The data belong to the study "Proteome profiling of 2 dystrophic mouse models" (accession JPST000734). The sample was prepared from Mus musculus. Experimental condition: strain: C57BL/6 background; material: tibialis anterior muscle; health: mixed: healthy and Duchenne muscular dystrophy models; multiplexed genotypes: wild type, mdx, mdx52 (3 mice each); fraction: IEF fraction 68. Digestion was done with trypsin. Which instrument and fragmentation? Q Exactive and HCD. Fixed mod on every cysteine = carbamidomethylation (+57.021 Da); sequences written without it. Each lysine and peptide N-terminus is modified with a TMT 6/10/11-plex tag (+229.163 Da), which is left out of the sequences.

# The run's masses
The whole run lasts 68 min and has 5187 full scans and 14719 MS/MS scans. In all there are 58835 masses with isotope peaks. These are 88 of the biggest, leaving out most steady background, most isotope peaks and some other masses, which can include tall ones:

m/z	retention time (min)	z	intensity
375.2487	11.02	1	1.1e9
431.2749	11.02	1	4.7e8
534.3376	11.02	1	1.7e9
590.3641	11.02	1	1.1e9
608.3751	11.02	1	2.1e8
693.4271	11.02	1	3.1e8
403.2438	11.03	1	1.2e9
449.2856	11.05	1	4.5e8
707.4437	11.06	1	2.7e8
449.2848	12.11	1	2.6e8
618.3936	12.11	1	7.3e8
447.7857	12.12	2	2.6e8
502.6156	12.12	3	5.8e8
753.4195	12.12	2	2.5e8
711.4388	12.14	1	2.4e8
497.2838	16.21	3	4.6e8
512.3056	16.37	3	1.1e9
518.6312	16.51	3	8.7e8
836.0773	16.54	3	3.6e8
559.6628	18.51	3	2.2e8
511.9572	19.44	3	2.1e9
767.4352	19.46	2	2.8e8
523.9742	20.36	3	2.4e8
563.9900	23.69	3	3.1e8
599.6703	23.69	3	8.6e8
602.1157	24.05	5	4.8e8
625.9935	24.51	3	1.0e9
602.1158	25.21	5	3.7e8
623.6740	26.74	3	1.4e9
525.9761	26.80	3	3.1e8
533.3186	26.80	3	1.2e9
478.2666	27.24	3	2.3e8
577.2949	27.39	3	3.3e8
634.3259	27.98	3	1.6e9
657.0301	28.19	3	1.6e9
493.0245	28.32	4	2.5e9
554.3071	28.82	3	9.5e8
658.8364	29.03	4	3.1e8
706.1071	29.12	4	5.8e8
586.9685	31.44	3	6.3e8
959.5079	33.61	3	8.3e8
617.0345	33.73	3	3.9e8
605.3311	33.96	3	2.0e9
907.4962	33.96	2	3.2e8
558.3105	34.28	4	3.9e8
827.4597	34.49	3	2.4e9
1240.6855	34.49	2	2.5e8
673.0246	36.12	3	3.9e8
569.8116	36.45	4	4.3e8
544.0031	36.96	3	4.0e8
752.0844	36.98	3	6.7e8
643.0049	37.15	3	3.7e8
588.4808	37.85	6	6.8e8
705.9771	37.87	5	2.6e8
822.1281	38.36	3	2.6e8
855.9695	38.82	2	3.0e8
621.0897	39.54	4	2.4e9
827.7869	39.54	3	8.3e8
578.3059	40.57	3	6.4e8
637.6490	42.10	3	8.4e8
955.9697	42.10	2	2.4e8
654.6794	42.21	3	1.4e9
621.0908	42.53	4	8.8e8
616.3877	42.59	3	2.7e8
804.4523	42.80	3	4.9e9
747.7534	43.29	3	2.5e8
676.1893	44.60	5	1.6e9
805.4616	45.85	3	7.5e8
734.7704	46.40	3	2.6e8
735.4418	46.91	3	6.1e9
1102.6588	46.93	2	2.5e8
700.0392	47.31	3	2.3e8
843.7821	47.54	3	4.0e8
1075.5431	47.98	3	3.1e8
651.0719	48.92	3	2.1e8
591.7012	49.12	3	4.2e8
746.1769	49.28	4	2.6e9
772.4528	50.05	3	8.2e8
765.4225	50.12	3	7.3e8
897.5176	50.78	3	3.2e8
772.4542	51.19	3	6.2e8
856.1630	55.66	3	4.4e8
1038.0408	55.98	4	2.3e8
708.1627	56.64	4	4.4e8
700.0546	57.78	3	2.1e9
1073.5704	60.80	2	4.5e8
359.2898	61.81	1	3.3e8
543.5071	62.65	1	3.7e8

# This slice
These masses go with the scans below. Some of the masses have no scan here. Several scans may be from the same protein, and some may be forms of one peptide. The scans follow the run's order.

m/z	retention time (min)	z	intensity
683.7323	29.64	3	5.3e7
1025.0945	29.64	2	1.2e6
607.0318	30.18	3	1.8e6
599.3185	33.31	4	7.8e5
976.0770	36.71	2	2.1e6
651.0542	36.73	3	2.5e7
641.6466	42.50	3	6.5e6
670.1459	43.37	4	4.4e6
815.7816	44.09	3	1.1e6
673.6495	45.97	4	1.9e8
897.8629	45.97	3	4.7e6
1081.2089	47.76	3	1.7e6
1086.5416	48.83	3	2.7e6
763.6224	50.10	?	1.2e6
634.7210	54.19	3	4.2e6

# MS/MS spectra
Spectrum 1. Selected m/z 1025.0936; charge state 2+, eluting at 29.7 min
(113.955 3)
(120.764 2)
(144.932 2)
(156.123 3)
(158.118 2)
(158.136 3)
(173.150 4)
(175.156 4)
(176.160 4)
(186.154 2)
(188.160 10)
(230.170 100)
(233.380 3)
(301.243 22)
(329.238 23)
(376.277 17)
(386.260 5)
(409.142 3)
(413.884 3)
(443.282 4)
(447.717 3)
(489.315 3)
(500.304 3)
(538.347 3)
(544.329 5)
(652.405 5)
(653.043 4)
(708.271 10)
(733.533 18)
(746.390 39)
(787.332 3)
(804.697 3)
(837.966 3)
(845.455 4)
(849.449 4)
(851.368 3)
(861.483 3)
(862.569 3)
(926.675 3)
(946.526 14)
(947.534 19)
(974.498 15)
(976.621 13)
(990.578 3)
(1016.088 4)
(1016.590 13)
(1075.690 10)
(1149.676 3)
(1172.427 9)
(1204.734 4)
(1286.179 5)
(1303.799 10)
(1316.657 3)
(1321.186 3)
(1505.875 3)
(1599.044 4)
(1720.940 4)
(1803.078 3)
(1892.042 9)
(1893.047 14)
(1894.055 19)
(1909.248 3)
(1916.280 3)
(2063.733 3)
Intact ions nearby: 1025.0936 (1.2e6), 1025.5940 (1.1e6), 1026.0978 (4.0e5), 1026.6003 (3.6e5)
Proposed peptide: VGGTSDVEVNEKK
Confidence: very high, 99%
Other contenders: none
Protein: 60 kDa heat shock protein, mitochondrial (Hspd1, P63038)
Fragment ions: 376.277 [y1] | 733.533 [y2] | 862.569 [y3] | 976.621 [y4] | 1075.690 [y5] | 1204.734 [y6] | 1303.799 [y7] | 652.405 [y7++] | 1505.875 [y9] | 1720.940 [y12] | 329.238 [b1] | 386.260 [b2] | 443.282 [b3] | 544.329 [b4] | 746.390 [b6] | 845.455 [b7] | 974.498 [b8] | 1316.657 [b11] | 301.243 [a1] | 1016.088 [prec-H2O++] | 1016.590 [prec-NH3++] | 230.170 [whole tag]

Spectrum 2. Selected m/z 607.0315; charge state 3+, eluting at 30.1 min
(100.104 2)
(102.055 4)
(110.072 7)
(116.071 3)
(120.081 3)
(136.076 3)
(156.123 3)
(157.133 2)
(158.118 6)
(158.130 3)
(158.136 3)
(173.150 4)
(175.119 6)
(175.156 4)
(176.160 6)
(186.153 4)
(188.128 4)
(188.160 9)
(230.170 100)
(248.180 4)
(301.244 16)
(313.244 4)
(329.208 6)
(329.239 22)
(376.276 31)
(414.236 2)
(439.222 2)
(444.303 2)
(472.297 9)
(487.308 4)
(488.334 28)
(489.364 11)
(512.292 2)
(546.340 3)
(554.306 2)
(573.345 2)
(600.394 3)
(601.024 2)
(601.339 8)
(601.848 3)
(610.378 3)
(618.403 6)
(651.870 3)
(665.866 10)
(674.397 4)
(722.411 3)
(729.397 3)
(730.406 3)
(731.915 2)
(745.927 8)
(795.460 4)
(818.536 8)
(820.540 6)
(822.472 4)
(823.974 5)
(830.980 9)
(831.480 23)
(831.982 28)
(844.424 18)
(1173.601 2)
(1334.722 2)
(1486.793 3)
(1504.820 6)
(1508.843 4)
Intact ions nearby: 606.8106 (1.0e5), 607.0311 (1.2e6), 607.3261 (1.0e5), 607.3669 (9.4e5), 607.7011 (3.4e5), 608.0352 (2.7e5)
Proposed peptide: VE[Methyl]EQDKEIK
Confidence: high, 90%
Other contenders: none
Protein: Collagen alpha-1(XIV) chain (Col14a1, Q80X19)
Fragment ions: 376.276 [y1] | 489.364 [y2] | 618.403 [y3] | 488.334 [y4++] | 674.397 [y7++] | 745.927 [y8++] | 329.239 [b1] | 472.297 [b2] | 601.339 [b3] | 729.397 [b4] | 844.424 [b5] | 665.866 [b7++] | 722.411 [b8++] | 600.394 [y3-H2O] | 301.244 [a1] | 444.303 [a2] | 573.345 [a3] | 601.024 [prec-H2O+++] | 102.055 [immonium E] | 230.170 [whole tag]

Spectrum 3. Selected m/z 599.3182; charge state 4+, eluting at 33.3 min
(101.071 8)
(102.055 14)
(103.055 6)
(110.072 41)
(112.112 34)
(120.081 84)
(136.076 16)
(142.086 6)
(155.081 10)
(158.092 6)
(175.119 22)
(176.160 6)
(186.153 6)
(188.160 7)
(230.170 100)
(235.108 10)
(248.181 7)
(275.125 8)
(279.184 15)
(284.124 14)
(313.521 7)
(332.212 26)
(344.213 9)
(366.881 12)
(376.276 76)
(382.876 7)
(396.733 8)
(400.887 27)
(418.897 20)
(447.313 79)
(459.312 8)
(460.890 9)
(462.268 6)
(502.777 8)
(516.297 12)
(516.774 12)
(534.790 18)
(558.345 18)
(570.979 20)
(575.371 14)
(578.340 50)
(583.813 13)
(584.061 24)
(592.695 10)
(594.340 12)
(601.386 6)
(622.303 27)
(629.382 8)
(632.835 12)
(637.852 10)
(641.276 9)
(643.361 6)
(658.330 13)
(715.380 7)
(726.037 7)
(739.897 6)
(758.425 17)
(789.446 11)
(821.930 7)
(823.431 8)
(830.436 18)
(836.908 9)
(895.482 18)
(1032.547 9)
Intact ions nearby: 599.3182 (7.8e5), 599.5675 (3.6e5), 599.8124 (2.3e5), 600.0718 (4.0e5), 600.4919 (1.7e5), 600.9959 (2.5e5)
Proposed peptide: ATNIEHHPGELEDFQAK
Confidence: very high, 99%
Other contenders: none
Protein: Myosin phosphatase Rho-interacting protein (Mprip, Q5SWZ5)
Fragment ions: 376.276 [y1] | 447.313 [y2] | 575.371 [y3] | 516.297 [b3] | 629.382 [b4] | 758.425 [b5] | 895.482 [b6] | 1032.547 [b7] | 516.774 [b7++] | 658.330 [b10++] | 836.908 [b13++] | 558.345 [y3-NH3] | 601.386 [a4] | 284.124 [internal-PGE] | 641.276 [internal-PGELED] | 101.071 [immonium Q] | 102.055 [immonium E] | 110.072 [immonium H] | 120.081 [immonium F] | 230.170 [whole tag]

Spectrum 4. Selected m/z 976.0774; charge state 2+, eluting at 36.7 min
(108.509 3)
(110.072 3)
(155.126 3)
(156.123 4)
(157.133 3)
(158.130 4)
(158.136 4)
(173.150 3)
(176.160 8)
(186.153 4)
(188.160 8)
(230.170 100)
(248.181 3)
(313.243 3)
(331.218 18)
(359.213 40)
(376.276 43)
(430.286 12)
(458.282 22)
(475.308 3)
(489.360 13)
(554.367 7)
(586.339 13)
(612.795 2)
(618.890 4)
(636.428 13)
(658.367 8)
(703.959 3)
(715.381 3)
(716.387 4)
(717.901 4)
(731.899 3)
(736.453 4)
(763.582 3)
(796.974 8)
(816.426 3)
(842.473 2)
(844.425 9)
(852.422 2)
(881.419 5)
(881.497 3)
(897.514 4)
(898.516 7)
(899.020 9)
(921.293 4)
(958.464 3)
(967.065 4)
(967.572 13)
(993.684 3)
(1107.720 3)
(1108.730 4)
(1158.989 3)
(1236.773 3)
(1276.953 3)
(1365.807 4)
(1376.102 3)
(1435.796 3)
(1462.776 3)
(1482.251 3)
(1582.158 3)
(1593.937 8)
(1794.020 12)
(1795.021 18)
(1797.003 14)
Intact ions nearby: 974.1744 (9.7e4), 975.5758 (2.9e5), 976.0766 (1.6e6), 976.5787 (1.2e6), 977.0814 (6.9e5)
Proposed peptide: EVQEENKFLK
Confidence: very high, 99%
Other contenders: none
Protein: Kinectin (Ktn1, Q61595)
Fragment ions: 376.276 [y1] | 489.360 [y2] | 636.428 [y3] | 993.684 [y4] | 1107.720 [y5] | 554.367 [y5++] | 1236.773 [y6] | 618.890 [y6++] | 1365.807 [y7] | 796.974 [y9++] | 359.213 [b1] | 458.282 [b2] | 586.339 [b3] | 715.381 [b4] | 844.425 [b5] | 958.464 [b6] | 658.367 [b7++] | 731.899 [b8++] | 331.218 [a1] | 430.286 [a2] | 816.426 [a5] | 967.065 [prec-H2O++] | 967.572 [prec-NH3++] | 230.170 [whole tag] | 1108.730 [y5 M+1]

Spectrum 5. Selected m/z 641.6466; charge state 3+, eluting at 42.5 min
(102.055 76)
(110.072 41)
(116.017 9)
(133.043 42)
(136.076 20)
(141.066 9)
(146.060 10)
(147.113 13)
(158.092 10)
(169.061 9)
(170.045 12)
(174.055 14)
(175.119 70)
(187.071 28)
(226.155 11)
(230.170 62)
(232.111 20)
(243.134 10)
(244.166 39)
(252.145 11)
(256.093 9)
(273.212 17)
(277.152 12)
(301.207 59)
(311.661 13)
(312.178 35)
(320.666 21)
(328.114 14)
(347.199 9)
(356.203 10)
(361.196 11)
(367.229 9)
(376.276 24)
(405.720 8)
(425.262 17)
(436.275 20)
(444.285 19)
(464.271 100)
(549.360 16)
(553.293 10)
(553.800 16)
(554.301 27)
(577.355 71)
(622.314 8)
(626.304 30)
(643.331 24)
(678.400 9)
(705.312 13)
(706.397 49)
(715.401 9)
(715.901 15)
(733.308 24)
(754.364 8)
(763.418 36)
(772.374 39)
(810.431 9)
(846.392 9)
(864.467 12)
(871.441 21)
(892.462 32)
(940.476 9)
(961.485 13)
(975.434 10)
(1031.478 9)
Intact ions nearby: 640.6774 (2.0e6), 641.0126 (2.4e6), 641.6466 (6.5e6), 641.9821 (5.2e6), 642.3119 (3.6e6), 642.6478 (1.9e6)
Proposed peptide: AYLEGECVEW[Dioxidation]LHR
Confidence: high, 90%
Other contenders: none
Protein: H-2 class I histocompatibility antigen, D-B alpha chain (H2-D1, P01899) (or a close relative)
Fragment ions: 175.119 [y1] | 312.178 [y2] | 425.262 [y3] | 643.331 [y4] | 772.374 [y5] | 871.441 [y6] | 1031.478 [y7] | 301.207 [b1] | 464.271 [b2] | 577.355 [b3] | 706.397 [b4] | 763.418 [b5] | 892.462 [b6] | 158.092 [y1-NH3] | 626.304 [y4-NH3] | 754.364 [y5-H2O] | 273.212 [a1] | 436.275 [a2] | 549.360 [a3] | 678.400 [a4] | 864.467 [a6] | 169.061 [internal-EG-H2O] | 187.071 [internal-EG] | 243.134 [internal-LE] | 102.055 [immonium E] | 110.072 [immonium H] | 133.043 [immonium C(cam)] | 136.076 [immonium Y] | 230.170 [whole tag]

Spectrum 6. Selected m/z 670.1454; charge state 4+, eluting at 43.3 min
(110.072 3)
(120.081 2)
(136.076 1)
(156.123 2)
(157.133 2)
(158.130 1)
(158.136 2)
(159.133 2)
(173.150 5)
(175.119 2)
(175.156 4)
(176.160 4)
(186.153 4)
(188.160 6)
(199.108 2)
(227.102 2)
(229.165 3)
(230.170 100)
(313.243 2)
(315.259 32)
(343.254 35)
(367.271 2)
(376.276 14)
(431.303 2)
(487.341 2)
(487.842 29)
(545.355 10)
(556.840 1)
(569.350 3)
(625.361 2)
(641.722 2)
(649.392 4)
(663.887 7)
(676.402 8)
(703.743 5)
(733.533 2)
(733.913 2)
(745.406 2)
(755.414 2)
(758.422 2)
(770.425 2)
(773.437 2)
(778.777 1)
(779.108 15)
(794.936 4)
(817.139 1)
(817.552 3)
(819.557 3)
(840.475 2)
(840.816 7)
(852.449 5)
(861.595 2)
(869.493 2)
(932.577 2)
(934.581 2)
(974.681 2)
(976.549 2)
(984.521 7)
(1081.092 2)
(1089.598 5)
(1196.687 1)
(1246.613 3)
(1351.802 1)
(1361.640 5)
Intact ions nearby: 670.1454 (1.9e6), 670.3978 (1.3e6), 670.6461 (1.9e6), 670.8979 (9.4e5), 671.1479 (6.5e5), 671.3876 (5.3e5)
Proposed peptide: IPEGEKVDFDDIQKK
Confidence: very high, 99%
Other contenders: none
Protein: Troponin T, fast skeletal muscle (Tnnt3, Q9QZ47)
Fragment ions: 376.276 [y1] | 733.533 [y2] | 367.271 [y2++] | 861.595 [y3] | 431.303 [y3++] | 974.681 [y4] | 487.842 [y4++] | 545.355 [y5++] | 1351.802 [y7] | 676.402 [y7++] | 733.913 [y8++] | 641.722 [y10+++] | 703.743 [y12+++] | 779.108 [y14+++] | 343.254 [b1] | 569.350 [b3] | 755.414 [b5] | 556.840 [b6++] | 663.887 [b8++] | 794.936 [b10++] | 852.449 [b11++] | 315.259 [a1] | 199.108 [internal-PE-CO] | 227.102 [internal-PE] | 770.425 [internal-PEGEK] | 869.493 [internal-PEGEKV] | 120.081 [immonium F] | 230.170 [whole tag]

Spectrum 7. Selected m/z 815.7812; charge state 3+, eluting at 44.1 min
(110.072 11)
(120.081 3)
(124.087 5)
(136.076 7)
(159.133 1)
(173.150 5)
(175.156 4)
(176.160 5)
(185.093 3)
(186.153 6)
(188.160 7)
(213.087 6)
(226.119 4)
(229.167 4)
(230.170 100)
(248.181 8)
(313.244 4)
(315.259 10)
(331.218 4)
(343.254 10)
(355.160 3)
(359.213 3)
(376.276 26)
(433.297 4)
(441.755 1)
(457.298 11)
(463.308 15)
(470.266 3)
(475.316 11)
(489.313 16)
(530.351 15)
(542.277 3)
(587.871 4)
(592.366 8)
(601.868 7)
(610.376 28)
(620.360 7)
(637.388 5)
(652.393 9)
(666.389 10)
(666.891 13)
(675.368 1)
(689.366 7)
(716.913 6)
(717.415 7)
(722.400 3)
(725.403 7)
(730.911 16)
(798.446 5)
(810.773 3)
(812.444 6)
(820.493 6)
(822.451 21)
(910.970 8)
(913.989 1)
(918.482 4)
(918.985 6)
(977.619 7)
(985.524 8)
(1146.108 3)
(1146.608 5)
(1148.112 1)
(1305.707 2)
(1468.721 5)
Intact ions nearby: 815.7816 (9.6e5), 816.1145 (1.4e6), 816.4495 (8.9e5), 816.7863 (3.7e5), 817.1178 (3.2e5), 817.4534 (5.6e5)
Proposed peptide: LNYKPQEEYPDFSK
Confidence: moderate, 75%
Other contenders: none
Fragment ions: 376.276 [y1] | 463.308 [y2] | 610.376 [y3] | 725.403 [y4] | 822.451 [y5] | 985.524 [y6] | 1468.721 [y10] | 343.254 [b1] | 457.298 [b2] | 620.360 [b3] | 977.619 [b4] | 489.313 [b4++] | 601.868 [b6++] | 666.389 [b7++] | 730.911 [b8++] | 812.444 [b9++] | 918.482 [b11++] | 722.400 [b8-NH3++] | 315.259 [a1] | 592.366 [a3] | 185.093 [internal-PD-CO] | 213.087 [internal-PD] | 226.119 [internal-PQ] | 355.160 [internal-PQE] | 120.081 [immonium F] | 136.076 [immonium Y] | 230.170 [whole tag] | 666.891 [b7++ M+1] | 918.985 [b11++ M+1]

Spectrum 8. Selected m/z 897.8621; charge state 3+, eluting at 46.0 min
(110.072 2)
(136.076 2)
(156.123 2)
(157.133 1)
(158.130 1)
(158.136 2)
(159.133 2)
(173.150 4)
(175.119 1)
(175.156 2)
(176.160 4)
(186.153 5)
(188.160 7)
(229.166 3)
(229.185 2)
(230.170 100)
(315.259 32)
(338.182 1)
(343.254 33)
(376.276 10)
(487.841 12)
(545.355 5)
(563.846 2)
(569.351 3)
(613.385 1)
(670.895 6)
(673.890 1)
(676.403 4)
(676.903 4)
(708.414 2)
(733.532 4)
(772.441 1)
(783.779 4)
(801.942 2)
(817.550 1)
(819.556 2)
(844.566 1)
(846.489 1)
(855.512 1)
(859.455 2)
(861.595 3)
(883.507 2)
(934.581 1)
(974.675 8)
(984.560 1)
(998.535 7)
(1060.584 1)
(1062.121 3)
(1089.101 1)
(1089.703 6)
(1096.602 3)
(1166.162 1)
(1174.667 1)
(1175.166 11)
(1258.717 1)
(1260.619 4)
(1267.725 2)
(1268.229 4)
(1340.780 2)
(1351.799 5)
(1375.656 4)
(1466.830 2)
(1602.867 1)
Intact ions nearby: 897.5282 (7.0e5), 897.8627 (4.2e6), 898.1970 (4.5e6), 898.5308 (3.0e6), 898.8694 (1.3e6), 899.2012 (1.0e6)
Relative to scan 6, this peptide measures about 14.01 Da heavier. The peaks in common include scan 6's y1, y2, y3, y4, y4++, y5++, y7 and y7++. Shifted by that mass, divided by the ion's charge: scan 6's b6++ to 563.846, b8++ to 670.895, b10++ to 801.942, b11++ to 859.455, y12+++ to 708.414.
Proposed peptide: IPEGE[Methyl]KVDFDDIQKK
Confidence: high, 85%
Other contenders: none
Protein: Troponin T, fast skeletal muscle (Tnnt3, Q9QZ47)
Fragment ions: 376.276 [y1] | 733.532 [y2] | 861.595 [y3] | 974.675 [y4] | 487.841 [y4++] | 1089.703 [y5] | 545.355 [y5++] | 1351.799 [y7] | 676.403 [y7++] | 1466.830 [y8] | 1062.121 [y12++] | 708.414 [y12+++] | 1175.166 [y14++] | 783.779 [y14+++] | 343.254 [b1] | 569.351 [b3] | 563.846 [b6++] | 613.385 [b7++] | 1340.780 [b8] | 670.895 [b8++] | 1602.867 [b10] | 801.942 [b10++] | 859.455 [b11++] | 844.566 [y3-NH3] | 1166.162 [y14-H2O++] | 315.259 [a1] | 883.507 [internal-PEGE[Methyl]KV] | 230.170 [whole tag] | 676.903 [y7++ M+1]

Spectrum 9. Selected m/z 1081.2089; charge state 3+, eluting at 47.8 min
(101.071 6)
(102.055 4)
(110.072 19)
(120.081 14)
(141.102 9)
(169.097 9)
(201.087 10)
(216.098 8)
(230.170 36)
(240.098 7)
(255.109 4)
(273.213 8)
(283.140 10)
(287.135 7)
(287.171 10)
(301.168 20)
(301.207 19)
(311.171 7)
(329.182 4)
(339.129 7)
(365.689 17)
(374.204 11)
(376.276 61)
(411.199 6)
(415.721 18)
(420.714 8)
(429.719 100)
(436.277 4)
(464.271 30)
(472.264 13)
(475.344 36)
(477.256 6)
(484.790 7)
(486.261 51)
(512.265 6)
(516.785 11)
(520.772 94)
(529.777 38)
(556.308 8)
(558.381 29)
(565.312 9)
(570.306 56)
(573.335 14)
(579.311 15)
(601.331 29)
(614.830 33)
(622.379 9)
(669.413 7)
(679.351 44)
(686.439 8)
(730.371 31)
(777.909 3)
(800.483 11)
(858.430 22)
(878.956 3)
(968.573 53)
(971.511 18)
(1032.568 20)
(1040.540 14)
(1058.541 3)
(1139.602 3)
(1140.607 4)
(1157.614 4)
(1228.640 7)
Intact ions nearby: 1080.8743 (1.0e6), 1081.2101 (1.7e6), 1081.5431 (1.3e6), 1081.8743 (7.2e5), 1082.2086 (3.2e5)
Proposed peptide: no peptide assigned

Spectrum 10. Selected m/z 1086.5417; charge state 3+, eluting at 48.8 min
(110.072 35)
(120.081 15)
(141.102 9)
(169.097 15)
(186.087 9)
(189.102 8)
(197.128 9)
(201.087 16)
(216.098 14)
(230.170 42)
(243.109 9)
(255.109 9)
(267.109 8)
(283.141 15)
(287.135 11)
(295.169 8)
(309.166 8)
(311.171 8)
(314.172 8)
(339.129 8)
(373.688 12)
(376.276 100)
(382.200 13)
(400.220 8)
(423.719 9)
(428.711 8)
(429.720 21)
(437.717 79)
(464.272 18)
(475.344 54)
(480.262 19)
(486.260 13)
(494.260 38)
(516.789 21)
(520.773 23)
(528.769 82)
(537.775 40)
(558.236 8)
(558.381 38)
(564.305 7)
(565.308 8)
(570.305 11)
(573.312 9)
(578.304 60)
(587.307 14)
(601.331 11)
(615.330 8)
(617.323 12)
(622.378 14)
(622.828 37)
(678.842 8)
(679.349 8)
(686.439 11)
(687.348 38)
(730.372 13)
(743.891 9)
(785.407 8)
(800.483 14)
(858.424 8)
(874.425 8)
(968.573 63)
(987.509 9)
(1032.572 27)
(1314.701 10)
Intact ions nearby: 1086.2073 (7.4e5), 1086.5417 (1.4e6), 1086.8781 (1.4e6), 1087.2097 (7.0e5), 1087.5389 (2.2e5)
Proposed peptide: AYH[Oxidation]EQLSVAE[Methyl]ITSSCFE[Methyl]PNSQMVK
Confidence: low, 40%
Other contenders: none
Protein: Tubulin alpha-8 chain (Tuba8, Q9JJZ2), if the peptide is right
Fragment ions: 376.276 [y1] | 475.344 [y2] | 1032.572 [y7] | 516.789 [y7++] | 464.272 [b2] | 617.323 [b3] | 309.166 [b3++] | 373.688 [b4++] | 874.425 [b5] | 437.717 [b5++] | 987.509 [b6] | 494.260 [b6++] | 537.775 [b7++] | 587.307 [b8++] | 622.828 [b9++] | 428.711 [b5-H2O++] | 528.769 [b7-H2O++] | 578.304 [b8-H2O++] | 216.098 [internal-SQ] | 314.172 [internal-VAE[Methyl]] | 558.236 [internal-PNSQM] | 110.072 [immonium H] | 120.081 [immonium F] | 230.170 [whole tag]

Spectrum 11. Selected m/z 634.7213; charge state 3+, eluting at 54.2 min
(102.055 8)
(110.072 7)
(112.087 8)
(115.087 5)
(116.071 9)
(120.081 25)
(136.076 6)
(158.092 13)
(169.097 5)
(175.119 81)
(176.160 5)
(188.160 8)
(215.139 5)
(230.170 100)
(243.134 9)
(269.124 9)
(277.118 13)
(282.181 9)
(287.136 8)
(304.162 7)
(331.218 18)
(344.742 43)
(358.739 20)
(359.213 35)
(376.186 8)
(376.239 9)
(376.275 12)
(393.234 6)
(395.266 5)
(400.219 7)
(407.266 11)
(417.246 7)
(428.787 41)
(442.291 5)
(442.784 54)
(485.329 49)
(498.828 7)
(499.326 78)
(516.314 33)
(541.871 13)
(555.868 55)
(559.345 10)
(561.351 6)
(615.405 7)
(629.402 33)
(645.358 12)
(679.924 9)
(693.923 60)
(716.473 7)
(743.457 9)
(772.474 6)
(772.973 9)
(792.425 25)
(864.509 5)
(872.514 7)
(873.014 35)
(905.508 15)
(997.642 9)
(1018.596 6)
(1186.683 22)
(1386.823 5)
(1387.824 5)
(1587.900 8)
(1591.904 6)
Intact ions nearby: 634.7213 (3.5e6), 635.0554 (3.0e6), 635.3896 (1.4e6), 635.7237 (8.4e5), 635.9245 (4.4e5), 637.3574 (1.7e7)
Proposed peptide: EKPALIFEVLER
Confidence: very high, 99%
Other contenders: none
Protein: RNA polymerase II-associated protein 3 (Rpap3, Q9D706)
Fragment ions: 175.119 [y1] | 304.162 [y2] | 417.246 [y3] | 516.314 [y4] | 645.358 [y5] | 792.425 [y6] | 905.508 [y7] | 1018.596 [y8] | 1186.683 [y10] | 772.474 [y11++] | 359.213 [b1] | 716.473 [b2] | 358.739 [b2++] | 407.266 [b3++] | 442.784 [b4++] | 997.642 [b5] | 499.326 [b5++] | 555.868 [b6++] | 629.402 [b7++] | 693.923 [b8++] | 743.457 [b9++] | 158.092 [y1-NH3] | 287.136 [y2-NH3] | 400.219 [y3-NH3] | 331.218 [a1] | 169.097 [internal-PA] | 215.139 [internal-LE-CO] | 243.134 [internal-LE] | 277.118 [internal-FE] | 282.181 [internal-PAL] | 376.186 [internal-FEV] | 395.266 [internal-PALI] | 102.055 [immonium E] | 112.087 [immonium R-NH3] | 120.081 [immonium F] | 230.170 [whole tag] | 772.973 [y11++ M+1]

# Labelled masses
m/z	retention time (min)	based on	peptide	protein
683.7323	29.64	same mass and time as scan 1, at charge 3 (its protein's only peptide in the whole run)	VGGTSDVEVNEKK	Hspd1 (rests on one peptide)
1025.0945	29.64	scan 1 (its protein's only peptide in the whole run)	VGGTSDVEVNEKK	Hspd1 (rests on one peptide)
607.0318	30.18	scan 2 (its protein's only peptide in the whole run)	VE[Methyl]EQDKEIK	Col14a1 (rests on one peptide)
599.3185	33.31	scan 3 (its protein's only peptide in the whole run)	ATNIEHHPGELEDFQAK	Mprip (rests on one peptide)
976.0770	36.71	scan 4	EVQEENKFLK	Ktn1
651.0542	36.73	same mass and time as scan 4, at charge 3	EVQEENKFLK	Ktn1
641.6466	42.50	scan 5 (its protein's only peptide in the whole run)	AYLEGECVEW[Dioxidation]LHR	H2-D1 (or a close relative) (rests on one peptide)
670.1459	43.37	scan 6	IPEGEKVDFDDIQKK	Tnnt3
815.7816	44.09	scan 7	LNYKPQEEYPDFSK (uncertain)	-
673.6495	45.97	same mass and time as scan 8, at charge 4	IPEGE[Methyl]KVDFDDIQKK	Tnnt3
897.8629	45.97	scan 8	IPEGE[Methyl]KVDFDDIQKK	Tnnt3
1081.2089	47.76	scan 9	unknown	-
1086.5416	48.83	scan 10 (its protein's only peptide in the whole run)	AYH[Oxidation]EQLSVAE[Methyl]ITSSCFE[Methyl]PNSQMVK (only a guess)	Tuba8, if the peptide is right (rests on one peptide)
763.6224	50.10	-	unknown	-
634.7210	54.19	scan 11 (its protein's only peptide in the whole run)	EKPALIFEVLER	Rpap3 (rests on one peptide)